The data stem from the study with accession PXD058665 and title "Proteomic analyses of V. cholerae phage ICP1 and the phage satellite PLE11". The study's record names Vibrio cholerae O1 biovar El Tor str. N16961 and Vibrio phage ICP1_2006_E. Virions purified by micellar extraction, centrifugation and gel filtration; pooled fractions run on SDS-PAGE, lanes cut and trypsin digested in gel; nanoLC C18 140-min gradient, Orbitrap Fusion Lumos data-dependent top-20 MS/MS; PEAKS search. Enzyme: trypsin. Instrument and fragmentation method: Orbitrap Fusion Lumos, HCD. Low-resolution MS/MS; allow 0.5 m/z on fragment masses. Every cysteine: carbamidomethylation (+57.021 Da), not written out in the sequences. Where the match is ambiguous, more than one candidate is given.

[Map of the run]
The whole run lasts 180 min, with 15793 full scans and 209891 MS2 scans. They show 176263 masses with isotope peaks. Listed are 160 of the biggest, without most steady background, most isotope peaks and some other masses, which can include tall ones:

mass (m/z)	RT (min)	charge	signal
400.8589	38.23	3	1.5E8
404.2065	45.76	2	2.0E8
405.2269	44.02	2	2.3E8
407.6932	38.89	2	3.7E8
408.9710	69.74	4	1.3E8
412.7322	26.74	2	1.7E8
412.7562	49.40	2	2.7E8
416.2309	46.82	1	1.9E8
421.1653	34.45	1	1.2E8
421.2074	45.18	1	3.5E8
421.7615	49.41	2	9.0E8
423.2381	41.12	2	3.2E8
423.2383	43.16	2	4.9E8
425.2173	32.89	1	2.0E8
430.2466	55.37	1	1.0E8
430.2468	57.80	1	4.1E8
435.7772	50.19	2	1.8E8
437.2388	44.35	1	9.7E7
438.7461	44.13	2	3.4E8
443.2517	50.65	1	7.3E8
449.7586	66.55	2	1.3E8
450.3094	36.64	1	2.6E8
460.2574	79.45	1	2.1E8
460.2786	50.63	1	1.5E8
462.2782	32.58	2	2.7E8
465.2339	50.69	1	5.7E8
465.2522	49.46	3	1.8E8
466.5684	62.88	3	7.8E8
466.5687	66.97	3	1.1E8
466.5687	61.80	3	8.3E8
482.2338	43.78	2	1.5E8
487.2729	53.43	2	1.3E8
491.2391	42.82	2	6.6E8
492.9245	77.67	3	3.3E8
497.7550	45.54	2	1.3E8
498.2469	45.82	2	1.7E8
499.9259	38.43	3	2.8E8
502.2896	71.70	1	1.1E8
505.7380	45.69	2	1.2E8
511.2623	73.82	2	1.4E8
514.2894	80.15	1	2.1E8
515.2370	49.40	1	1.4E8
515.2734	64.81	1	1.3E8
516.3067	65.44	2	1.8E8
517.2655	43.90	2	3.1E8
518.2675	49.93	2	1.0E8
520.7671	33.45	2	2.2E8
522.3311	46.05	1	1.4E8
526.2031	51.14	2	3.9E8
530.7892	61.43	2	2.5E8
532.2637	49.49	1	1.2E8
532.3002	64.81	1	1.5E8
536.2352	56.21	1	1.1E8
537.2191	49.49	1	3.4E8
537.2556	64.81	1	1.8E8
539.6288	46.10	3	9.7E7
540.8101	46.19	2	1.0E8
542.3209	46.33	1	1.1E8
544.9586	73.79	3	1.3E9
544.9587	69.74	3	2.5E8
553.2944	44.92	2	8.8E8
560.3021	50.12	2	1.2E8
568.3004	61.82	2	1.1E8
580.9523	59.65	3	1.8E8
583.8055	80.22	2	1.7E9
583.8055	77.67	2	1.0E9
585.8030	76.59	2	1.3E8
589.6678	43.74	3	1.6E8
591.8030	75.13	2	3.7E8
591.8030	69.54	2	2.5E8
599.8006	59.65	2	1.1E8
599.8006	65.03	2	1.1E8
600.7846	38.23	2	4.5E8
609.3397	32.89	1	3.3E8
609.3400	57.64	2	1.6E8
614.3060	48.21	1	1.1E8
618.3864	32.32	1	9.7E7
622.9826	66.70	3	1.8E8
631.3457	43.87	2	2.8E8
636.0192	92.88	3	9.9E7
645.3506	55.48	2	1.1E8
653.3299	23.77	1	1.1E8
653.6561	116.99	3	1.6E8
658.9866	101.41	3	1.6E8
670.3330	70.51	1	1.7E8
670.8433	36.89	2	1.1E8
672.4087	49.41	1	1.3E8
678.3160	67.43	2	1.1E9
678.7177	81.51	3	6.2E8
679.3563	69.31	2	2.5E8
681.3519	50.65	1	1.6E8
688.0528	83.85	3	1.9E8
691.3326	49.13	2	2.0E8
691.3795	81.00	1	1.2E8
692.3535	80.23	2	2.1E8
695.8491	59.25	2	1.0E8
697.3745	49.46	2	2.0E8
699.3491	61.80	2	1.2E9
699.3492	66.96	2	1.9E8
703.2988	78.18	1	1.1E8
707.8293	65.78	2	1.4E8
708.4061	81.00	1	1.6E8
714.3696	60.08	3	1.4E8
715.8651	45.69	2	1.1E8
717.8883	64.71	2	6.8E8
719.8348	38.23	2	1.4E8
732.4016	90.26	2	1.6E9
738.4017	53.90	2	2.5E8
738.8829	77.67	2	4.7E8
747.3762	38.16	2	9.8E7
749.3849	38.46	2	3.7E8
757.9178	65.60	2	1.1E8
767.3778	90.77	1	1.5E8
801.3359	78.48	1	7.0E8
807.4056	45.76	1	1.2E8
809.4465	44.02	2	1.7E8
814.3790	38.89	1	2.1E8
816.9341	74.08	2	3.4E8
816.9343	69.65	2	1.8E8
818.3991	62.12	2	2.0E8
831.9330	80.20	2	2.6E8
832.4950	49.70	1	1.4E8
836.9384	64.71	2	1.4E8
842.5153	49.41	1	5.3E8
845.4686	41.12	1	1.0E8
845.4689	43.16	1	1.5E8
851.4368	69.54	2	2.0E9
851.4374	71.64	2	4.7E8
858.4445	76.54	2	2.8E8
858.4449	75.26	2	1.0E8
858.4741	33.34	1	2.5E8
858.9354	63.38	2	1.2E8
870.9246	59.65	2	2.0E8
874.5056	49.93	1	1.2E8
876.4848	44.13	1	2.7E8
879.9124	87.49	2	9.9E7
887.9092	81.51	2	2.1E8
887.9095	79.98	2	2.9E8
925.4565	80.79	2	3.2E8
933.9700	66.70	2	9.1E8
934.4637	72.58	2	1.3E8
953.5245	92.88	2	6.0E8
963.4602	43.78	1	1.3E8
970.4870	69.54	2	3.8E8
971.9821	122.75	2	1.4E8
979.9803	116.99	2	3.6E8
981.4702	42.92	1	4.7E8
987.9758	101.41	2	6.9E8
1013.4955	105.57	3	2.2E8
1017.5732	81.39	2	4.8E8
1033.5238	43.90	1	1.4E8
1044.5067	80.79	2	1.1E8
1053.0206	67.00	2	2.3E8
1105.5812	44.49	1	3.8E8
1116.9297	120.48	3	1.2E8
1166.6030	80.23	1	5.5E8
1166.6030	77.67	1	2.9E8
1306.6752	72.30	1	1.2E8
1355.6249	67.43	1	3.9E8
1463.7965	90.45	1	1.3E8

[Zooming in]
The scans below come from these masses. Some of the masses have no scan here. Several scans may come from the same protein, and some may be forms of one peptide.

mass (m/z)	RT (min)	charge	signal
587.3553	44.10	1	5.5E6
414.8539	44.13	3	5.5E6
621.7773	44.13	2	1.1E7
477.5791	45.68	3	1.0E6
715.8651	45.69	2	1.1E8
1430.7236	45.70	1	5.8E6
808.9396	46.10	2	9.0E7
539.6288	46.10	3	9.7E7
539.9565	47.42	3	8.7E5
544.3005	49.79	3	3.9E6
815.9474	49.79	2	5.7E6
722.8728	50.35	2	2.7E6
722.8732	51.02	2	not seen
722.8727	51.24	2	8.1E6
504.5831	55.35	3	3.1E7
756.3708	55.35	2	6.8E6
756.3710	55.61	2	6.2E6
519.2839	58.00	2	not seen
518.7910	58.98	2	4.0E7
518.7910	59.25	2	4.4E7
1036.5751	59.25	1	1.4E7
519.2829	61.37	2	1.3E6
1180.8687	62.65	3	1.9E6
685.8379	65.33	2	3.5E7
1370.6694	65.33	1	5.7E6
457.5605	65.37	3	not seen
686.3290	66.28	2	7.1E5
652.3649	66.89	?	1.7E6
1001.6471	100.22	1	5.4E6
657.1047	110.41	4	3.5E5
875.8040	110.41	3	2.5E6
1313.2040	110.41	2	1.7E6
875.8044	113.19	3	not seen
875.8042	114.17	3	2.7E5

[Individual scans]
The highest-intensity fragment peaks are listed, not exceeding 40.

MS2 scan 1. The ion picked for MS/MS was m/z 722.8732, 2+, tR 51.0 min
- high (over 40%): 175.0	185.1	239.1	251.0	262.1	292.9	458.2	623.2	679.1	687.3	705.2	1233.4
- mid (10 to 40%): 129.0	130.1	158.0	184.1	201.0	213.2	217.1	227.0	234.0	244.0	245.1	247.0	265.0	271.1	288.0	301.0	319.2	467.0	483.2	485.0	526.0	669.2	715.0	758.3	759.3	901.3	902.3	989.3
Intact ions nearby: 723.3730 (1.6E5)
Likeliest peptide: IVEDSE[Methyl]GNEVAIR - 65%; else IVEDSEGNE[Methyl]VAIR - 10%; else IVE[Methyl]DSEGNEVAIR - 5%
The fragments leave the site open.
Source protein: Putative baseplate component (ORF73, F1D195, Vibrio phage ICP1)
Fragments explained for the leading candidate: 158.0 [y1-NH3], 175.0 [y1], 185.1 [a2], 213.2 [b2], 271.1 [y2-NH3], 288.0 [y2], 458.2 [y4], 669.2 [b6-H2O], 687.3 [b6], 758.3 [y7], 901.3 [y8]

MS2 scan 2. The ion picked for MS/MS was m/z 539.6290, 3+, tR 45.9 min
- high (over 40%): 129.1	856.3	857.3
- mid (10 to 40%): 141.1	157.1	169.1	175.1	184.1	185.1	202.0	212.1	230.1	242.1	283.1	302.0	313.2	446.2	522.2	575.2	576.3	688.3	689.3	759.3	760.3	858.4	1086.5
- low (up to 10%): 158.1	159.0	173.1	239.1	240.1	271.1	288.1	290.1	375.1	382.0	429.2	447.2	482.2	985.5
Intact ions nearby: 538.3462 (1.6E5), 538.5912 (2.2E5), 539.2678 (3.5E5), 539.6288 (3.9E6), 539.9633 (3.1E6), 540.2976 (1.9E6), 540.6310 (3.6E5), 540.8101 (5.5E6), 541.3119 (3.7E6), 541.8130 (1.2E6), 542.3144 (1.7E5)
Likeliest peptide: SNTGTATKPAIEASLR - 99%
Source protein: Putative baseplate component (ORF73, F1D195, Vibrio phage ICP1)
Peaks accounted for: 157.1 [y1-H2O], 175.1 [y1], 202.0 [b2], 271.1 [y2-NH3], 288.1 [y2], 375.1 [y3], 429.2 [y4-NH3 or y8²⁺], 446.2 [y4], 447.2 [y4 isotope], 522.2 [b11²⁺], 575.2 [y5], 576.3 [y5 isotope], 688.3 [y6], 759.3 [y7], 856.3 [y8]

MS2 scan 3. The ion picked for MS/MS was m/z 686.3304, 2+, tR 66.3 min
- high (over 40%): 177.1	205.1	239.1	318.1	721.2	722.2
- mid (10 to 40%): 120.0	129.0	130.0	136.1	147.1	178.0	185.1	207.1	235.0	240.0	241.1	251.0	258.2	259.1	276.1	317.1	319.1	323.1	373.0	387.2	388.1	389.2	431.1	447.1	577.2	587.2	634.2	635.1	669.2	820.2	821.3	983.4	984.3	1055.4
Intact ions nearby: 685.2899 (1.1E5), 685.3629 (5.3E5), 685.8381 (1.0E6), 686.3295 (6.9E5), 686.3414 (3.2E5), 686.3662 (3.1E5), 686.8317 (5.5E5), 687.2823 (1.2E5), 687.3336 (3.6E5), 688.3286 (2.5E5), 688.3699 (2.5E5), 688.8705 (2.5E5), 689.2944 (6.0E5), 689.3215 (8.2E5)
Likeliest peptide: GFIAYVSGGDEQ[Deamidated]K - 99%
Source protein: Putative baseplate component (ORF73, F1D195, Vibrio phage ICP1)
Peaks accounted for: 120.0 [imm F], 129.0 [y1-H2O], 136.1 [imm Y], 147.1 [y1], 177.1 [a2], 205.1 [b2], 258.2 [y2-H2O], 276.1 [y2], 318.1 [b3], 387.2 [y3-H2O], 389.2 [b4], 577.2 [y5], 634.2 [y6], 721.2 [y7], 820.2 [y8], 983.4 [y9]

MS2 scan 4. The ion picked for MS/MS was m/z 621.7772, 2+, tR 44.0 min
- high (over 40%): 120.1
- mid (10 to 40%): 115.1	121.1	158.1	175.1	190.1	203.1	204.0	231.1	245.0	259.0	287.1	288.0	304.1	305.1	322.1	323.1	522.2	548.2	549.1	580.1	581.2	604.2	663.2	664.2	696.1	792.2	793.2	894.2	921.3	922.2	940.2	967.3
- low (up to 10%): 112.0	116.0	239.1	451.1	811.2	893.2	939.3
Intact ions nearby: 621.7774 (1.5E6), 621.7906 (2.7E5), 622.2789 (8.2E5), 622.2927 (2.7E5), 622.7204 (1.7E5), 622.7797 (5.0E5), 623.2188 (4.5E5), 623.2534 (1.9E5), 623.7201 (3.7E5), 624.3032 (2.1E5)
Likeliest peptide: FREDDEEFR - 99%
Source protein: Putative baseplate component (ORF73, F1D195, Vibrio phage ICP1)
Peaks accounted for: 175.1 [y1], 287.1 [b2-NH3], 304.1 [b2], 305.1 [y2-NH3], 322.1 [y2], 451.1 [y3], 548.2 [b4], 580.1 [y4], 663.2 [b5], 792.2 [b6], 793.2 [y6-NH3], 921.3 [b7], 922.2 [y7-NH3], 939.3 [y7]

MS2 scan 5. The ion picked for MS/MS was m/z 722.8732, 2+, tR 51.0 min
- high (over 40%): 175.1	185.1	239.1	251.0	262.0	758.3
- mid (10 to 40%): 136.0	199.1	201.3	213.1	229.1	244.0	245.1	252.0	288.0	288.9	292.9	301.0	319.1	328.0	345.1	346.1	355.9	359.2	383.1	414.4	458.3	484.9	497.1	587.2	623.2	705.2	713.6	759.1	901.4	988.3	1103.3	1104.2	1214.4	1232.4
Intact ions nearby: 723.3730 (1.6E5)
Likeliest peptide: not identified

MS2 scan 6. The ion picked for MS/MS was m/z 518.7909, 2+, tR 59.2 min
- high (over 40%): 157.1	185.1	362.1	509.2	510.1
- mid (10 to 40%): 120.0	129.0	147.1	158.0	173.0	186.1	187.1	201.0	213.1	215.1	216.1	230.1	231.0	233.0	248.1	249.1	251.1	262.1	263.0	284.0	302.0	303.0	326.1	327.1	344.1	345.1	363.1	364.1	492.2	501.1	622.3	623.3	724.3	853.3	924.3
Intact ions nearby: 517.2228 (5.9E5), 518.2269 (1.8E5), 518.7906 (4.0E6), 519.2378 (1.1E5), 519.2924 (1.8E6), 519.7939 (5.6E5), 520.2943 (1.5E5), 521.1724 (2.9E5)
Likeliest peptide: IAETIFNTK - 99%
Source protein: Putative baseplate component (ORF73, F1D195, Vibrio phage ICP1)
Peaks accounted for: 120.0 [imm F], 129.0 [y1-H2O], 147.1 [y1], 157.1 [a2], 185.1 [b2], 230.1 [y2-H2O], 231.0 [y2-NH3], 248.1 [y2], 344.1 [y3-H2O], 345.1 [y3-NH3], 362.1 [y3], 492.2 [y4-NH3], 509.2 [y4], 622.3 [y5]

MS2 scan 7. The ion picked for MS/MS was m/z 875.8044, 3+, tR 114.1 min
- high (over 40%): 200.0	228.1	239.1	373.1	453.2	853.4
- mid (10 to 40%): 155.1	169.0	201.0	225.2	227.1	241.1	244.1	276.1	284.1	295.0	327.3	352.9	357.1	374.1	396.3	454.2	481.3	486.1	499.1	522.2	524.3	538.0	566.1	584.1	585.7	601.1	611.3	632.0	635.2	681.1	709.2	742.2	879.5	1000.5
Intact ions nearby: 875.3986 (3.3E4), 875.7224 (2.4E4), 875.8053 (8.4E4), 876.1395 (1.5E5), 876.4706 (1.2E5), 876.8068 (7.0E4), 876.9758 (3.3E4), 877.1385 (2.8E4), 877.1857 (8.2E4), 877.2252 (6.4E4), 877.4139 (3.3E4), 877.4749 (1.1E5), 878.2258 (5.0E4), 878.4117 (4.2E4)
Likeliest peptide: NIVGVTAASIVENEEVFPVNGIPEK - 90%
Source protein: Putative baseplate component (ORF73, F1D195, Vibrio phage ICP1)
Peaks accounted for: 200.0 [a2], 228.1 [b2], 276.1 [y2], 373.1 [y3], 374.1 [y3 isotope], 486.1 [y4], 635.2 [b13²⁺], 853.4 [y8], 1000.5 [y9]

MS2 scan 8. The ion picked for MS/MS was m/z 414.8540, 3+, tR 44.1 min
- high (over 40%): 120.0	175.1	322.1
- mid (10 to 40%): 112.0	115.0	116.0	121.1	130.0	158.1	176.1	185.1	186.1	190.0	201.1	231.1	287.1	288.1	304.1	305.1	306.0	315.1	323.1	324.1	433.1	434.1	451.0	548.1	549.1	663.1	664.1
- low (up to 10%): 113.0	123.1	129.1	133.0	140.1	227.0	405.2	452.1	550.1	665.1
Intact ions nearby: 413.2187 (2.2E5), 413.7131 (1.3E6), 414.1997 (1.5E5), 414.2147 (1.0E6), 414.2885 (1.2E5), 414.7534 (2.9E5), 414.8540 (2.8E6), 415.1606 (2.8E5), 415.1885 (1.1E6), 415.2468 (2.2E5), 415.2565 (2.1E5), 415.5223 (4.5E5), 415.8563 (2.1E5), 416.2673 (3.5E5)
Same neutral mass as scan 4, in a different charge state and at about the same time. Recurring here: scan 4's b2, y1, y2 and y3.
Likeliest peptide: FREDDEEFR - 99%
Source protein: Putative baseplate component (ORF73, F1D195, Vibrio phage ICP1)
Peaks accounted for: 120.0 [imm F], 158.1 [y1-NH3], 175.1 [y1], 287.1 [b2-NH3], 304.1 [b2], 305.1 [y2-NH3], 322.1 [y2], 433.1 [b3], 434.1 [y3-NH3], 451.0 [y3], 548.1 [b4 or y8²⁺]

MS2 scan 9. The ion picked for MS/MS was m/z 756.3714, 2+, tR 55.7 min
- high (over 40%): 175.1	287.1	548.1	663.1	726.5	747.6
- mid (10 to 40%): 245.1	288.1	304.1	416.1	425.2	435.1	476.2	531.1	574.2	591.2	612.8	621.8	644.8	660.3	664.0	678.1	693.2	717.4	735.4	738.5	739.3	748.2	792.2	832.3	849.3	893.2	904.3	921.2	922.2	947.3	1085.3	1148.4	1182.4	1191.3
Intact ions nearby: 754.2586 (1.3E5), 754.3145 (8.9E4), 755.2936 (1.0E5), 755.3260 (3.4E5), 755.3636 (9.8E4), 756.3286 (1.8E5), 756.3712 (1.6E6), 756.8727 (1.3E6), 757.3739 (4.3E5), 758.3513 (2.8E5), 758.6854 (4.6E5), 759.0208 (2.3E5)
Compared with scan 8, this peptide measures about 269.19 Da heavier. Recurring here: that scan's b2 and y1. Shifted by that mass: that scan's y2 to 591.2 (y4 here).
Likeliest peptide: FREDDEEFRLR - 99%
Source protein: Putative baseplate component (ORF73, F1D195, Vibrio phage ICP1)
Peaks accounted for: 175.1 [y1], 287.1 [b2-NH3], 288.1 [y2], 304.1 [b2], 416.1 [b3-NH3], 425.2 [y6²⁺], 531.1 [b4-NH3], 548.1 [b4], 574.2 [y4-NH3], 591.2 [y4], 612.8 [b9²⁺], 663.1 [b5], 664.0 [b5 isotope], 747.6 [p-H2O²⁺], 748.2 [p-NH3²⁺], 792.2 [b6], 832.3 [y6-NH3], 849.3 [y6], 893.2 [a7], 904.3 [b7-NH3], 921.2 [b7], 922.2 [b7 isotope], 947.3 [y7-NH3], 1191.3 [y9-NH3]

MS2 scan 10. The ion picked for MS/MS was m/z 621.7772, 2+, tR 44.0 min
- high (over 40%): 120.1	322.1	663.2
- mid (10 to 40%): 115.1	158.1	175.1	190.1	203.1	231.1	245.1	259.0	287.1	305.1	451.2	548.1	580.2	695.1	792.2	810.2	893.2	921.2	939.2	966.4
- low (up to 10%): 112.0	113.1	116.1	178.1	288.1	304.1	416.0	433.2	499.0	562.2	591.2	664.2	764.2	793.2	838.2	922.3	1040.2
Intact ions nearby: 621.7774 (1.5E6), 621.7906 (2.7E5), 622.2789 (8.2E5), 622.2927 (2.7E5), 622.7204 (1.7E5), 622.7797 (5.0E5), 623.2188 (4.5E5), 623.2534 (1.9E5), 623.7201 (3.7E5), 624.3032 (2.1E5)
The same precursor as scan 4 and at about the same time. Shared peaks include scan 4's b5, b6, b7, y1, y2, y3, y4 and y7.
Likeliest peptide: FREDDEEFR - 99%
Source protein: Putative baseplate component (ORF73, F1D195, Vibrio phage ICP1)
Peaks accounted for: 158.1 [y1-NH3], 175.1 [y1], 287.1 [b2-NH3], 304.1 [b2], 305.1 [y2-NH3], 322.1 [y2], 416.0 [b3-NH3], 451.2 [y3], 548.1 [b4], 562.2 [y4-H2O], 580.2 [y4], 663.2 [b5], 664.2 [b5 isotope], 695.1 [y5], 764.2 [a6], 792.2 [b6], 810.2 [y6], 893.2 [a7], 921.2 [b7], 939.2 [y7]

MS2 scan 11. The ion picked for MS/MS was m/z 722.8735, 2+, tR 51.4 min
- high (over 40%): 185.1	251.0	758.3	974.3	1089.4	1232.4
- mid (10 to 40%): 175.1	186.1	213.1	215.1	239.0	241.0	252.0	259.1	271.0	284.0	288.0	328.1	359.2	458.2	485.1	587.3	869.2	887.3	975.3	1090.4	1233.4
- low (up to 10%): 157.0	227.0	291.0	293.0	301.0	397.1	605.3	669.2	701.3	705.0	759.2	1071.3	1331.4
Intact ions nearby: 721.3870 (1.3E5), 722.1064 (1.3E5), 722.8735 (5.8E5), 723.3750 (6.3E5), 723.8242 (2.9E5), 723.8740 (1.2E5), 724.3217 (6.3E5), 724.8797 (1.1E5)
Likeliest peptide: IVE[Methyl]DSEGNEVAIR - 90%
Source protein: Putative baseplate component (ORF73, F1D195, Vibrio phage ICP1)
Peaks accounted for: 157.0 [y1-H2O], 175.1 [y1], 185.1 [a2], 213.1 [b2], 271.0 [y2-NH3], 288.0 [y2], 328.1 [a3], 359.2 [y3], 458.2 [y4], 587.3 [y5], 669.2 [b6-H2O], 701.3 [y6], 758.3 [y7], 759.2 [y7 isotope], 887.3 [y8], 974.3 [y9], 975.3 [y9 isotope], 1071.3 [y10-H2O], 1089.4 [y10], 1090.4 [y10 isotope], 1232.4 [y11], 1233.4 [y11 isotope], 1331.4 [y12]

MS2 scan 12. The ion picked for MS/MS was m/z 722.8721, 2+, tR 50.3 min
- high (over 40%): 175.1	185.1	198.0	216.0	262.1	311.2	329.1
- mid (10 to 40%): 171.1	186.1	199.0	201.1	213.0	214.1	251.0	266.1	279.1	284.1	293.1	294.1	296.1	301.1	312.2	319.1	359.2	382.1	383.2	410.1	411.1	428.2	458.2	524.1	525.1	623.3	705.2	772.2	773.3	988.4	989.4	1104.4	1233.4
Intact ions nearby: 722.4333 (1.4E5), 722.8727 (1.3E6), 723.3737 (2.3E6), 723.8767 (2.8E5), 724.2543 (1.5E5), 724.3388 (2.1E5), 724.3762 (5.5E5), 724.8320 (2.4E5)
Likeliest peptide: IVEDSEGNE[Methyl]VAIR - 35%
Source protein: Putative baseplate component (ORF73, F1D195, Vibrio phage ICP1), if the peptide is right
Peaks accounted for: 175.1 [y1], 185.1 [a2], 213.0 [b2], 359.2 [y3], 458.2 [y4], 772.2 [y7], 988.4 [y9]

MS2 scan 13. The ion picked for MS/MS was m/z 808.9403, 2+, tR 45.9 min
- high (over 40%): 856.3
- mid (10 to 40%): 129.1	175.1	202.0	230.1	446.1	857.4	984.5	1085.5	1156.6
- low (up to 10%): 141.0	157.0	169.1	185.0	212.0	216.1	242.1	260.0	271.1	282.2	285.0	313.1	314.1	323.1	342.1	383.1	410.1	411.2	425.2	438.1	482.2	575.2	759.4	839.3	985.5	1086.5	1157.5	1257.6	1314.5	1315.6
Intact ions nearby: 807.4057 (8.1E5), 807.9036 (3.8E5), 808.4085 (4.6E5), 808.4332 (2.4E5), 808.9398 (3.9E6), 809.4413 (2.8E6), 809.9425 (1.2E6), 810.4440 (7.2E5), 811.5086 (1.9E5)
The same neutral mass as scan 2, at another charge and at about the same time. The peaks in common include scan 2's b2, y1, y4, y5, y7 and y8.
Likeliest peptide: SNTGTATKPAIEASLR - 99%
Source protein: Putative baseplate component (ORF73, F1D195, Vibrio phage ICP1)
Peaks accounted for: 157.0 [y1-H2O], 175.1 [y1], 185.0 [b2-NH3], 202.0 [b2], 271.1 [y2-NH3], 285.0 [b3-H2O], 342.1 [b4-H2O], 446.1 [y4], 575.2 [y5], 759.4 [y7], 839.3 [y8-NH3], 856.3 [y8], 857.4 [y8 isotope], 984.5 [y9], 985.5 [y9 isotope], 1085.5 [y10], 1086.5 [y10 isotope], 1156.6 [y11], 1157.5 [y11 isotope], 1257.6 [y12], 1314.5 [y13], 1315.6 [y13 isotope]

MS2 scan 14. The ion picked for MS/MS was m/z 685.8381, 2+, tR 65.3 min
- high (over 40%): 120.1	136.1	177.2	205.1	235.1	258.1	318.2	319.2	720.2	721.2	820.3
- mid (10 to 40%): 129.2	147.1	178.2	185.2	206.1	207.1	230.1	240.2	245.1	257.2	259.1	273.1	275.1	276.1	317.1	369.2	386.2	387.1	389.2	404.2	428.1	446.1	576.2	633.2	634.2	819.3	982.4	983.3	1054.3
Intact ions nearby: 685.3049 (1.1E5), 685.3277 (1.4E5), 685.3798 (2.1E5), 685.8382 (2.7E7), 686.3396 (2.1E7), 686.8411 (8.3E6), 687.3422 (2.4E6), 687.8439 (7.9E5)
Compared with scan 3, the neutral mass is about 0.98 Da lighter. The peaks in common include scan 3's b2, b3, b4 and y1.
Likeliest peptide: GFIAYVSGGDEQK - 99%
Source protein: Putative baseplate component (ORF73, F1D195, Vibrio phage ICP1)
Peaks accounted for: 120.1 [imm F], 136.1 [imm Y], 147.1 [y1], 177.2 [a2], 205.1 [b2], 257.2 [y2-H2O], 258.1 [y2-NH3], 275.1 [y2], 317.1 [y6²⁺], 318.2 [b3], 386.2 [y3-H2O], 389.2 [b4], 404.2 [y3], 576.2 [y5], 633.2 [y6], 720.2 [y7], 819.3 [y8], 982.4 [y9]

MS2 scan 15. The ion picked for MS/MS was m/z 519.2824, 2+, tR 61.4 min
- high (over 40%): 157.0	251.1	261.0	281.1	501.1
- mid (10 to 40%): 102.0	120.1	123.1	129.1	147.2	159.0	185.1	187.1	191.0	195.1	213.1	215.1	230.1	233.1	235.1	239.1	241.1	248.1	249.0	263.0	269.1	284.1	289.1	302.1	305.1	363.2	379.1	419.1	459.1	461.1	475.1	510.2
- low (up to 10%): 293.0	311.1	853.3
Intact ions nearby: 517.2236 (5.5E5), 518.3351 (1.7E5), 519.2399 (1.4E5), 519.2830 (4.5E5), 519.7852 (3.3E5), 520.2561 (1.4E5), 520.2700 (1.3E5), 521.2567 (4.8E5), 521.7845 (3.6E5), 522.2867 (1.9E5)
Compared with scan 6, this peptide measures about 0.98 Da heavier. The peaks in common include scan 6's b2, y1 and y2.
Likeliest peptide: IAETIFN[Deamidated]TK - 99%
Source protein: Putative baseplate component (ORF73, F1D195, Vibrio phage ICP1)
Peaks accounted for: 120.1 [imm F], 129.1 [y1-H2O], 147.2 [y1], 157.0 [a2], 185.1 [b2], 248.1 [y2], 363.2 [y3], 510.2 [y4], 853.3 [y7]

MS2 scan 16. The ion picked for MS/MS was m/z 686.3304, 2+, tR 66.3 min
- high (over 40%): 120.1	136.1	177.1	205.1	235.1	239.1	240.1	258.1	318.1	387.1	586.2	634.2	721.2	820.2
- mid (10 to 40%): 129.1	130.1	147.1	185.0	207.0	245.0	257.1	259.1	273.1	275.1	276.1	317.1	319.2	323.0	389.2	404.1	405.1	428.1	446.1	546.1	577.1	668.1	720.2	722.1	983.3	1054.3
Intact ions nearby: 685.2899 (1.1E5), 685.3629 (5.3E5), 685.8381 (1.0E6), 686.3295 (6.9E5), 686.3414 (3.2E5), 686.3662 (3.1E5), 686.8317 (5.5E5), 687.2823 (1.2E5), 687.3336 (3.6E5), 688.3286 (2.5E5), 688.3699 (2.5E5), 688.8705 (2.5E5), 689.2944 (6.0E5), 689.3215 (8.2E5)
The same precursor as scan 3 and at about the same time. Shared peaks include scan 3's b4, y1, y2, y5, y6, y7, y8 and y9.
Likeliest peptide: GFIAYVSGGDEQ[Deamidated]K - 85%
Source protein: Putative baseplate component (ORF73, F1D195, Vibrio phage ICP1)
Peaks accounted for: 120.1 [imm F], 129.1 [y1-H2O], 136.1 [imm Y], 147.1 [y1], 177.1 [a2], 205.1 [b2], 258.1 [y2-H2O], 276.1 [y2], 318.1 [b3], 387.1 [y3-H2O], 389.2 [b4], 405.1 [y3], 577.1 [y5], 634.2 [y6], 720.2 [b7-H2O], 721.2 [y7], 722.1 [y7 isotope], 820.2 [y8], 983.3 [y9], 1054.3 [y10]

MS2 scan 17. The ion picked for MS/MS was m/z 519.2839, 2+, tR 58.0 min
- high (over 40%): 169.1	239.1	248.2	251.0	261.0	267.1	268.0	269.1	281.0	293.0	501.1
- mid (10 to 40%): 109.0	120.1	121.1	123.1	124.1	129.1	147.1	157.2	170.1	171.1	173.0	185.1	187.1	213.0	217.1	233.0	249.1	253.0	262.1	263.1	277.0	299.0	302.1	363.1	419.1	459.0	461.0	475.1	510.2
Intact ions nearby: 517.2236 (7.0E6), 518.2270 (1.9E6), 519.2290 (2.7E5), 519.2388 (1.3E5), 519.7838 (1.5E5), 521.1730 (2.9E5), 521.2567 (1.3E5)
Same precursor as scan 15, but 3 min earlier. Shared peaks include scan 15's b2, y1, y2 and y3.
Likeliest peptide: IAETIFN[Deamidated]TK - 70%
Source protein: Putative baseplate component (ORF73, F1D195, Vibrio phage ICP1), if the peptide is right
Peaks accounted for: 120.1 [imm F], 129.1 [y1-H2O], 147.1 [y1], 157.2 [a2], 185.1 [b2], 248.2 [y2], 363.1 [y3]

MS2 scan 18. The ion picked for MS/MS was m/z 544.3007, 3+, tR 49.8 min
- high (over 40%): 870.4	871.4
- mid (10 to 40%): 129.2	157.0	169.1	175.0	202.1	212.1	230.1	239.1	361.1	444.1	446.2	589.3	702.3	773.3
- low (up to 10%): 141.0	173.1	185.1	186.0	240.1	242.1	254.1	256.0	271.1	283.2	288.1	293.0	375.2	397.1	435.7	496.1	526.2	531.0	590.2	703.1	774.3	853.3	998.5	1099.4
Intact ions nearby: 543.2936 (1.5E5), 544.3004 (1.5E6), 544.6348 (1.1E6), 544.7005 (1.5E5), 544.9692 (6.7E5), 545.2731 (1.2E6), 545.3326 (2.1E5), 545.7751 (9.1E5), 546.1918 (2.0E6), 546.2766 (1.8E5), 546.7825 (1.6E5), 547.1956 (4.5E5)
Compared with scan 13, the neutral mass is about 14.01 Da heavier. Recurring here: that scan's b2, y1 and y4. Moved by the same mass: scan 13's y5 to 589.3, y7 to 773.3, y8 to 870.4, y9 to 998.5.
Likeliest peptide: SNTGTATKPAIE[Methyl]ASLR - 90%
Source protein: Putative baseplate component (ORF73, F1D195, Vibrio phage ICP1)
Peaks accounted for: 157.0 [y1-H2O], 175.0 [y1], 185.1 [b2-NH3], 202.1 [b2], 271.1 [y2-NH3], 288.1 [y2], 375.2 [y3], 435.7 [y8²⁺], 446.2 [y4], 589.3 [y5], 590.2 [y5 isotope], 702.3 [y6], 773.3 [y7], 774.3 [y7 isotope], 853.3 [y8-NH3], 870.4 [y8], 871.4 [y8 isotope], 998.5 [y9]

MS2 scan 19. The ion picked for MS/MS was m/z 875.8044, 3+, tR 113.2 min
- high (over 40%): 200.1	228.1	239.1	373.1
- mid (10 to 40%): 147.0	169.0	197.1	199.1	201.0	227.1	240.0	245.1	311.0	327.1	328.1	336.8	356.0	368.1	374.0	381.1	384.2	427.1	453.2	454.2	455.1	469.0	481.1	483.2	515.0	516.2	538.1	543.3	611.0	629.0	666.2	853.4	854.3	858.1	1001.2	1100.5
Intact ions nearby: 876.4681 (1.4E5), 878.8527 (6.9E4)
The same precursor as scan 7. The peaks in common include scan 7's b2, y3 and y8.
Likeliest peptide: NIVGVTAASIVENEEVFPVNGIPEK - 90%
Source protein: Putative baseplate component (ORF73, F1D195, Vibrio phage ICP1)
Peaks accounted for: 147.0 [y1], 200.1 [a2], 228.1 [b2], 327.1 [b3], 373.1 [y3], 374.0 [y3 isotope], 384.2 [b4], 427.1 [y8²⁺], 483.2 [b5], 543.3 [y5], 853.4 [y8]

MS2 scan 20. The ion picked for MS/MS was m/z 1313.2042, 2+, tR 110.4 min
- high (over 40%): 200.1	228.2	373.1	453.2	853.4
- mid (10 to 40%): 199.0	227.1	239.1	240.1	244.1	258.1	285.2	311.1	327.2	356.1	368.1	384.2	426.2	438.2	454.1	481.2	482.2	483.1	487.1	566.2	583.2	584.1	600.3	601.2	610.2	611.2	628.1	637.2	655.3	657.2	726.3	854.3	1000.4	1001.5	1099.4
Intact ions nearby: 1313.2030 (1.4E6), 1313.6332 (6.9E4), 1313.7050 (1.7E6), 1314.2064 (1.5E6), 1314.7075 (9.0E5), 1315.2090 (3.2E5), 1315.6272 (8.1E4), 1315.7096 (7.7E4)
Same neutral mass as scan 7, in a different charge state, but 4 min earlier. The peaks in common include that scan's b2, y3, y8 and y9.
Likeliest peptide: NIVGVTAASIVENEEVFPVNGIPEK - 99%
Source protein: Putative baseplate component (ORF73, F1D195, Vibrio phage ICP1)
Peaks accounted for: 200.1 [a2], 228.2 [b2], 258.1 [y2-H2O], 327.2 [b3], 356.1 [a4 or y3-NH3], 373.1 [y3], 384.2 [b4], 566.2 [b6-H2O], 584.1 [b6], 637.2 [b7-H2O], 655.3 [b7], 657.2 [y6], 726.3 [b8], 853.4 [y8], 854.3 [y8 isotope], 1000.4 [y9], 1001.5 [y9 isotope], 1099.4 [y10]

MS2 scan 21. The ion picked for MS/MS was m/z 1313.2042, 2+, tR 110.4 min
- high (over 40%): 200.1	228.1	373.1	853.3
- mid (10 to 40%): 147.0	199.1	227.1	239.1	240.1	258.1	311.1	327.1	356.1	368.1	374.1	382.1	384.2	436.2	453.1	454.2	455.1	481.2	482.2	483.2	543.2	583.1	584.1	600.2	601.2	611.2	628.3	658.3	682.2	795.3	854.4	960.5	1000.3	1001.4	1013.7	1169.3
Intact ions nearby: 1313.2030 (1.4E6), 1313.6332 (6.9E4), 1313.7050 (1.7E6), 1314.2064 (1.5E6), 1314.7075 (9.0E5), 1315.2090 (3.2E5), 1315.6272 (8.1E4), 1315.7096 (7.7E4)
The same precursor as scan 20 and at about the same time. Shared peaks include that scan's b2, b3, b4, y3, y8 and y9.
Likeliest peptide: NIVGVTAASIVENEEVFPVNGIPEK - 90%
Source protein: Putative baseplate component (ORF73, F1D195, Vibrio phage ICP1)
Peaks accounted for: 147.0 [y1], 200.1 [a2], 228.1 [b2], 258.1 [y2-H2O], 327.1 [b3], 356.1 [a4 or y3-NH3], 373.1 [y3], 374.1 [y3 isotope], 384.2 [b4], 543.2 [y5], 795.3 [b9-H2O], 853.3 [y8], 1000.3 [y9], 1001.4 [y9 isotope]

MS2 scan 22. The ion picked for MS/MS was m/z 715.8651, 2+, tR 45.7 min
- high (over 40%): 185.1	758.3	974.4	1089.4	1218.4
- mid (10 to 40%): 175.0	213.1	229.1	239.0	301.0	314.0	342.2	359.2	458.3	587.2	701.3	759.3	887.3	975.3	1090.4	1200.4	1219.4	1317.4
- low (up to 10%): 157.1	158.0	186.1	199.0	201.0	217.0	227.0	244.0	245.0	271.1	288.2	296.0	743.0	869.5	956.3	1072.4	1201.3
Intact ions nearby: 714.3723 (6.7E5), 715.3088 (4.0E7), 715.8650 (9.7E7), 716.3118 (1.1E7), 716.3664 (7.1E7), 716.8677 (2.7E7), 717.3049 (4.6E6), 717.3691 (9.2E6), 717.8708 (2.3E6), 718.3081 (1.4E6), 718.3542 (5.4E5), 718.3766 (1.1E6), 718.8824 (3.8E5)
Compared with scan 11, the neutral mass is about 14.02 Da lighter. Recurring here: scan 11's y3, y4, y5, y6, y7, y8, y9 and y10. Shifted by that mass: scan 11's y11 to 1218.4, y12 to 1317.4.
Likeliest peptide: IVEDSEGNEVAIR - 99%
Source protein: Putative baseplate component (ORF73, F1D195, Vibrio phage ICP1)
Peaks accounted for: 157.1 [y1-H2O], 158.0 [y1-NH3], 175.0 [y1], 185.1 [a2], 213.1 [b2], 271.1 [y2-NH3], 288.2 [y2], 314.0 [a3], 342.2 [b3], 359.2 [y3], 458.3 [y4], 587.2 [y5], 701.3 [y6], 758.3 [y7], 759.3 [y7 isotope], 869.5 [y8-H2O], 887.3 [y8], 974.4 [y9], 975.3 [y9 isotope], 1089.4 [y10], 1090.4 [y10 isotope], 1200.4 [y11-H2O], 1201.3 [y11-H2O isotope], 1218.4 [y11], 1219.4 [y11 isotope], 1317.4 [y12]

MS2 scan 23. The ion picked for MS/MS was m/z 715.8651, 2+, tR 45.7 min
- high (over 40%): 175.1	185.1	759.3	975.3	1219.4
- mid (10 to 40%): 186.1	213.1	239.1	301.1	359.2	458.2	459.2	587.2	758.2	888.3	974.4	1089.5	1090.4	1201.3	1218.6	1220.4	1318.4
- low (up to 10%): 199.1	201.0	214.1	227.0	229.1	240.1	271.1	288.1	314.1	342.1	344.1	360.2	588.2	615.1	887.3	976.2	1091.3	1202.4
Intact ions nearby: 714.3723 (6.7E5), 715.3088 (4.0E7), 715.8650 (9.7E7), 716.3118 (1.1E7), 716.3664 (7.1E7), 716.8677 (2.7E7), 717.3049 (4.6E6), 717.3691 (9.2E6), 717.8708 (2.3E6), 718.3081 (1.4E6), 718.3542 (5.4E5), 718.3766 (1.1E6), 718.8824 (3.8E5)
Same precursor as scan 22 and at about the same time. The peaks in common include that scan's y3, y4, y5, y7, y8, y9, y10 and y11.
Likeliest peptide: IVEDSEGNEVAIR - 99%
Source protein: Putative baseplate component (ORF73, F1D195, Vibrio phage ICP1)
Peaks accounted for: 175.1 [y1], 185.1 [a2], 213.1 [b2], 271.1 [y2-NH3], 288.1 [y2], 314.1 [a3], 359.2 [y3], 458.2 [y4], 587.2 [y5], 758.2 [y7], 887.3 [y8], 974.4 [y9], 1089.5 [y10], 1201.3 [y11-NH3], 1202.4 [y11-NH3 isotope], 1218.6 [y11]

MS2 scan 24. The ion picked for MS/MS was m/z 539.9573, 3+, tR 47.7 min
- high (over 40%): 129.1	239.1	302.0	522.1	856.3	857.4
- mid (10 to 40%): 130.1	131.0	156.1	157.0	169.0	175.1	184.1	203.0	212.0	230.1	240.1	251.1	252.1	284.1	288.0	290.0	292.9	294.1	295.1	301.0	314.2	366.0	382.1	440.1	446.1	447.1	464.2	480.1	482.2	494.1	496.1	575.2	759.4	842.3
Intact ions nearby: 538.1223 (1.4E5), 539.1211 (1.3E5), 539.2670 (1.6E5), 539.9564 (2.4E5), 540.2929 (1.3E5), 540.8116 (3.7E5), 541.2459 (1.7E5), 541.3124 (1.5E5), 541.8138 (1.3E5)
Compared with scan 13, this peptide measures about 0.98 Da heavier. Recurring here: that scan's y1, y4, y5, y7 and y8.
Likeliest peptide: SN[Deamidated]TGTATKPAIEASLR - 75%
Source protein: Putative baseplate component (ORF73, F1D195, Vibrio phage ICP1), if the peptide is right
Peaks accounted for: 157.0 [y1-H2O], 175.1 [y1], 203.0 [b2], 288.0 [y2], 382.1 [b8²⁺], 446.1 [y4], 522.1 [b11²⁺], 575.2 [y5], 759.4 [y7], 856.3 [y8]

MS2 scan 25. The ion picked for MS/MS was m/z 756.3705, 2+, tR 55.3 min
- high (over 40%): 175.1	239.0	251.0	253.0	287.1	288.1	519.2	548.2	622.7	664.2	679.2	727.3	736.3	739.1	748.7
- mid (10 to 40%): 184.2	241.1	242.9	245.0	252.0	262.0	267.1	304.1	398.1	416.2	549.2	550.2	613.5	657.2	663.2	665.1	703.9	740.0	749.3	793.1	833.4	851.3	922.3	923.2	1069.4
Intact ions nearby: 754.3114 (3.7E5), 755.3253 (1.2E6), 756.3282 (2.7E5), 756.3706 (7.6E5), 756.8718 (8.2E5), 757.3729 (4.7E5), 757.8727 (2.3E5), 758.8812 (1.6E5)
The same precursor as scan 9 and at about the same time. Shared peaks include that scan's b2, b4, b5 and y1.
Likeliest peptide: FREDDEEFRLR - 99%
Source protein: Putative baseplate component (ORF73, F1D195, Vibrio phage ICP1)
Peaks accounted for: 175.1 [y1], 304.1 [b2], 416.2 [b3-NH3 or y6-H2O²⁺], 548.2 [b4], 663.2 [b5]

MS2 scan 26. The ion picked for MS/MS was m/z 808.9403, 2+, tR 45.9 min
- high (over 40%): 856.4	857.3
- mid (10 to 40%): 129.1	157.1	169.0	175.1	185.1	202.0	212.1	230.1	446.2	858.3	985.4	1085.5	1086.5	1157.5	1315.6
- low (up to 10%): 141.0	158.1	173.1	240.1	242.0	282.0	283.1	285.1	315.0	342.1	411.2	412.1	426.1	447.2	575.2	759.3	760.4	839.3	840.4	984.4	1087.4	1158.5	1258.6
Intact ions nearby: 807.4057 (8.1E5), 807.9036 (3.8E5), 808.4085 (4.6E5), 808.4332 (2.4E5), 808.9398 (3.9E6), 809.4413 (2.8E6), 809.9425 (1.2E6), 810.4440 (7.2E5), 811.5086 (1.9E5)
Same precursor as scan 13 and at about the same time. Recurring here: that scan's b2, y1, y4, y5, y7, y8, y9 and y10.
Likeliest peptide: SNTGTATKPAIEASLR - 99%
Source protein: Putative baseplate component (ORF73, F1D195, Vibrio phage ICP1)
Peaks accounted for: 157.1 [y1-H2O], 175.1 [y1], 185.1 [b2-NH3], 202.0 [b2], 285.1 [b3-H2O], 342.1 [b4-H2O], 446.2 [y4], 447.2 [y4 isotope], 575.2 [y5], 759.3 [y7], 839.3 [y8-NH3], 856.4 [y8], 858.3 [b9], 984.4 [y9], 1085.5 [y10]

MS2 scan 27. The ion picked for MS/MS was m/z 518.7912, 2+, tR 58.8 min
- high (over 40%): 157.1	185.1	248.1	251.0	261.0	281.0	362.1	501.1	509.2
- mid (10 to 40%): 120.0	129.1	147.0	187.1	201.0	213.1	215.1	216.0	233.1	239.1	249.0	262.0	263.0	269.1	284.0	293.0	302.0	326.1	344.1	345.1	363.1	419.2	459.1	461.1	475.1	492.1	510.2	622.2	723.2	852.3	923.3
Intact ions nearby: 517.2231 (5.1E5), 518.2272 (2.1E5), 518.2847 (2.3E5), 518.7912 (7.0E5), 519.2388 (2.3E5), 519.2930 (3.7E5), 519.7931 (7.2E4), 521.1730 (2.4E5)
Same precursor as scan 6 and at about the same time. The peaks in common include scan 6's b2, y1, y2, y3, y4 and y5.
Likeliest peptide: IAETIFNTK - 99%
Source protein: Putative baseplate component (ORF73, F1D195, Vibrio phage ICP1)
Peaks accounted for: 120.0 [imm F], 129.1 [y1-H2O], 147.0 [y1], 157.1 [a2], 185.1 [b2], 248.1 [y2], 344.1 [y3-H2O], 345.1 [y3-NH3], 362.1 [y3], 363.1 [y3 isotope], 492.1 [y4-NH3], 509.2 [y4], 622.2 [y5], 723.2 [y6], 852.3 [y7], 923.3 [y8]

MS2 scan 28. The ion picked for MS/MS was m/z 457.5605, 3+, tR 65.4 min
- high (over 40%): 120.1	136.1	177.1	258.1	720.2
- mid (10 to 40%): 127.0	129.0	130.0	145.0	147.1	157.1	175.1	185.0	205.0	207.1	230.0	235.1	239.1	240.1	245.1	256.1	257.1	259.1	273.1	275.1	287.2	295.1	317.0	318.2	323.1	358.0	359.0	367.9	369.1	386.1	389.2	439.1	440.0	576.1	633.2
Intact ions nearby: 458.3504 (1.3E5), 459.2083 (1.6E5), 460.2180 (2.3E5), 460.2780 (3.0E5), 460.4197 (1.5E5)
Same neutral mass as scan 14, in a different charge state and at about the same time. Shared peaks include scan 14's b2, b3, b4, y1, y2, y5, y6 and y7.
Likeliest peptide: GFIAYVSGGDEQK - 99%
Source protein: Putative baseplate component (ORF73, F1D195, Vibrio phage ICP1)
Peaks accounted for: 120.1 [imm F], 129.0 [y1-H2O], 136.1 [imm Y], 147.1 [y1], 177.1 [a2], 205.0 [b2], 257.1 [y2-H2O], 258.1 [y2-NH3], 275.1 [y2], 317.0 [y6²⁺ or b6-H2O²⁺], 318.2 [b3], 386.1 [y3-H2O], 389.2 [b4], 576.1 [y5], 633.2 [y6], 720.2 [y7]

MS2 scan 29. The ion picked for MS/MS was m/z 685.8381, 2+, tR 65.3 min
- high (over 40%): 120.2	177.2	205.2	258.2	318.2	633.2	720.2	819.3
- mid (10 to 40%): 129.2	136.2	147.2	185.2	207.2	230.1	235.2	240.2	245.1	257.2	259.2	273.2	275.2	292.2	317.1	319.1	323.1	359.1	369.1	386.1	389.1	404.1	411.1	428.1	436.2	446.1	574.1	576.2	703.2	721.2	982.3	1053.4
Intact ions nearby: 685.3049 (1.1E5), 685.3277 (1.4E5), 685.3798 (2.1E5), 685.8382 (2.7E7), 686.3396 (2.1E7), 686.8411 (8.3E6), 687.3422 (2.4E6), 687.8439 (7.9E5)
The same precursor as scan 14 and at about the same time. Shared peaks include scan 14's y2, y3, y5, y6, y6²⁺, y7, y8 and y9.
Likeliest peptide: GFIAYVSGGDEQK - 99%
Source protein: Putative baseplate component (ORF73, F1D195, Vibrio phage ICP1)
Peaks accounted for: 120.2 [imm F], 136.2 [imm Y], 147.2 [y1], 177.2 [a2], 205.2 [b2], 257.2 [y2-H2O], 275.2 [y2], 317.1 [y6²⁺], 318.2 [b3], 386.1 [y3-H2O], 389.1 [b4], 404.1 [y3], 576.2 [y5], 633.2 [y6], 703.2 [y7-NH3], 720.2 [y7], 721.2 [y7 isotope], 819.3 [y8], 982.3 [y9], 1053.4 [y10]

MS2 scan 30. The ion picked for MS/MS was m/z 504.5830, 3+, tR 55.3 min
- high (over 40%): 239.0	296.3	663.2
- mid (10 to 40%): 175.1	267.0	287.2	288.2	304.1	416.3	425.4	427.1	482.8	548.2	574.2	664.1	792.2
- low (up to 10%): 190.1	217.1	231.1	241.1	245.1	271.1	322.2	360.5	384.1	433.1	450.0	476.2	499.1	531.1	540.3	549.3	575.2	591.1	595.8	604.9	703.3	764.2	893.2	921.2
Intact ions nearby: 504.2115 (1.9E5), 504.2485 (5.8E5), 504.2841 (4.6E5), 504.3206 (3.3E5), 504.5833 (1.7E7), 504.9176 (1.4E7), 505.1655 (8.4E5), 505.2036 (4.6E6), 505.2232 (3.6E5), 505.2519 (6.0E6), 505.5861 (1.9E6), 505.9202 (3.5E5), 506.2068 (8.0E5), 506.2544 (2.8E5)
Same neutral mass as scan 25, at another charge and at about the same time. Recurring here: that scan's b2, b4, b5 and y1.
Likeliest peptide: FREDDEEFRLR - 99%
Source protein: Putative baseplate component (ORF73, F1D195, Vibrio phage ICP1)
Peaks accounted for: 175.1 [y1], 217.1 [b3²⁺], 271.1 [y2-NH3], 287.2 [b2-NH3], 296.3 [y4²⁺], 304.1 [b2], 322.2 [y7³⁺], 360.5 [y5²⁺ or y8³⁺], 416.3 [y6-H2O²⁺ or b3-NH3], 425.4 [y6²⁺], 427.1 [y3-NH3], 433.1 [b3], 482.8 [y7²⁺], 540.3 [y8²⁺], 548.2 [b4], 549.3 [b4 isotope], 574.2 [y4-NH3], 575.2 [y4-NH3 isotope], 591.1 [y4], 595.8 [y9-H2O²⁺], 604.9 [y9²⁺], 663.2 [b5], 664.1 [b5 isotope], 703.3 [y5-NH3], 792.2 [b6], 921.2 [b7]

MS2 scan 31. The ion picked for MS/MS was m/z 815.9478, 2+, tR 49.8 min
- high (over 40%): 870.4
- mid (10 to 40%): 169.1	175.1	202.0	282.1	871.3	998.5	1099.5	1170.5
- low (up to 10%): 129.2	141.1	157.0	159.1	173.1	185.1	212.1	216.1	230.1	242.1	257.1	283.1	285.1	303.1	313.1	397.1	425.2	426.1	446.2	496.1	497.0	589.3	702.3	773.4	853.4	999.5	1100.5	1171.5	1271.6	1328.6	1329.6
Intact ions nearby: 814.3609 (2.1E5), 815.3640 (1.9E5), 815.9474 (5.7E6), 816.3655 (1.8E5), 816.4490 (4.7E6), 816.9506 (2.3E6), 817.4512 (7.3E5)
Same neutral mass as scan 18, at another charge and at about the same time. The peaks in common include that scan's b2, y1, y4, y5, y6, y7, y8 and y9.
Likeliest peptide: SNTGTATKPAIE[Methyl]ASLR - 90%
Source protein: Putative baseplate component (ORF73, F1D195, Vibrio phage ICP1)
Peaks accounted for: 157.0 [y1-H2O], 175.1 [y1], 185.1 [b2-NH3], 202.0 [b2], 285.1 [b3-H2O], 303.1 [b3], 446.2 [y4], 589.3 [y5], 702.3 [y6], 773.4 [y7], 853.4 [y8-NH3], 870.4 [y8], 871.3 [y8 isotope], 998.5 [y9], 999.5 [y9 isotope], 1099.5 [y10], 1100.5 [y10 isotope], 1170.5 [y11], 1171.5 [y11 isotope], 1271.6 [y12], 1328.6 [y13], 1329.6 [y13 isotope]

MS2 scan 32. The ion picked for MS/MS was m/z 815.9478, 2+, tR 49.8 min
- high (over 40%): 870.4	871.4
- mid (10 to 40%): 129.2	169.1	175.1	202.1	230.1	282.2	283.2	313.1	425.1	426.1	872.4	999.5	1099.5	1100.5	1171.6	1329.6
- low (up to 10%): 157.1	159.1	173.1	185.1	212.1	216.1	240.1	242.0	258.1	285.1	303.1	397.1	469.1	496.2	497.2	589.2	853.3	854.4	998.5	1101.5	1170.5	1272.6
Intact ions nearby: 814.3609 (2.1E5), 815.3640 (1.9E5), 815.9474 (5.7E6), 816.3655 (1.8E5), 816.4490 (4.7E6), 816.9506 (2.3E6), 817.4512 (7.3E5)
The same precursor as scan 31 and at about the same time. Shared peaks include scan 31's b2, b3, y1, y5, y8, y9, y10 and y11.
Likeliest peptide: SNTGTATKPAIE[Methyl]ASLR - 90%
Source protein: Putative baseplate component (ORF73, F1D195, Vibrio phage ICP1)
Peaks accounted for: 157.1 [y1-H2O], 175.1 [y1], 185.1 [b2-NH3], 202.1 [b2], 285.1 [b3-H2O], 303.1 [b3], 589.2 [y5], 853.3 [y8-NH3], 870.4 [y8], 998.5 [y9], 1099.5 [y10], 1170.5 [y11]

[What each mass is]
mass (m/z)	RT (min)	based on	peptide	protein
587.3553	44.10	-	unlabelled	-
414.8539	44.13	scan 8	FREDDEEFR	ORF73
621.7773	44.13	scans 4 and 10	FREDDEEFR	ORF73
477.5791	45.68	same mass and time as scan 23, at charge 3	IVEDSEGNEVAIR	ORF73
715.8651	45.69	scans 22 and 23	IVEDSEGNEVAIR	ORF73
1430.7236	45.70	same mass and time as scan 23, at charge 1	IVEDSEGNEVAIR	ORF73
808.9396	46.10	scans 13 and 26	SNTGTATKPAIEASLR	ORF73
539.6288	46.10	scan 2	SNTGTATKPAIEASLR	ORF73
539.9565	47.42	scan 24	SN[Deamidated]TGTATKPAIEASLR (uncertain)	ORF73, if the peptide is right
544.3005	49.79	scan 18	SNTGTATKPAIE[Methyl]ASLR	ORF73
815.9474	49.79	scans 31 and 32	SNTGTATKPAIE[Methyl]ASLR	ORF73
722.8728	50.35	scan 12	IVEDSEGNE[Methyl]VAIR (only a guess)	ORF73, if the peptide is right
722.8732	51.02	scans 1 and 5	IVEDSE[Methyl]GNEVAIR (site uncertain)	ORF73
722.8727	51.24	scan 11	IVE[Methyl]DSEGNEVAIR	ORF73
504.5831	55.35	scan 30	FREDDEEFRLR	ORF73
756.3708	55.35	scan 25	FREDDEEFRLR	ORF73
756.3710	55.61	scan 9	FREDDEEFRLR	ORF73
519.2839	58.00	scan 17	IAETIFN[Deamidated]TK (uncertain)	ORF73, if the peptide is right
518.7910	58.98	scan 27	IAETIFNTK	ORF73
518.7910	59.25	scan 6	IAETIFNTK	ORF73
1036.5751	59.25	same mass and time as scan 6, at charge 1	IAETIFNTK	ORF73
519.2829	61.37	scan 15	IAETIFN[Deamidated]TK	ORF73
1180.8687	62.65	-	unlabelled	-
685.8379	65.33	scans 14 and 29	GFIAYVSGGDEQK	ORF73
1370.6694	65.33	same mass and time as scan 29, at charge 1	GFIAYVSGGDEQK	ORF73
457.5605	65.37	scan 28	GFIAYVSGGDEQK	ORF73
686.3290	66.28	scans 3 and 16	GFIAYVSGGDEQ[Deamidated]K	ORF73
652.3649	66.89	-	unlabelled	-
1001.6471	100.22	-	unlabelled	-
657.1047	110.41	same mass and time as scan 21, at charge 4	NIVGVTAASIVENEEVFPVNGIPEK	ORF73
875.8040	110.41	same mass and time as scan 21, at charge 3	NIVGVTAASIVENEEVFPVNGIPEK	ORF73
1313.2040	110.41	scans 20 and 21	NIVGVTAASIVENEEVFPVNGIPEK	ORF73
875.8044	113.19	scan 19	NIVGVTAASIVENEEVFPVNGIPEK	ORF73
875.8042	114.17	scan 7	NIVGVTAASIVENEEVFPVNGIPEK	ORF73

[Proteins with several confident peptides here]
- Scans 1, 2, 3, 4, 6, 7, 8, 9, 10, 11, 13, 14, 15, 16, 18, 19, 20, 21, 22, 23, 25, 26, 27, 28, 29, 30, 31 and 32: 7 peptides of Putative baseplate component (ORF73, F1D195, Vibrio phage ICP1). These scans cover residues 264-274, 280-342 and 355-367 of its 473 residues. Scans 12, 17 and 24 may belong here too.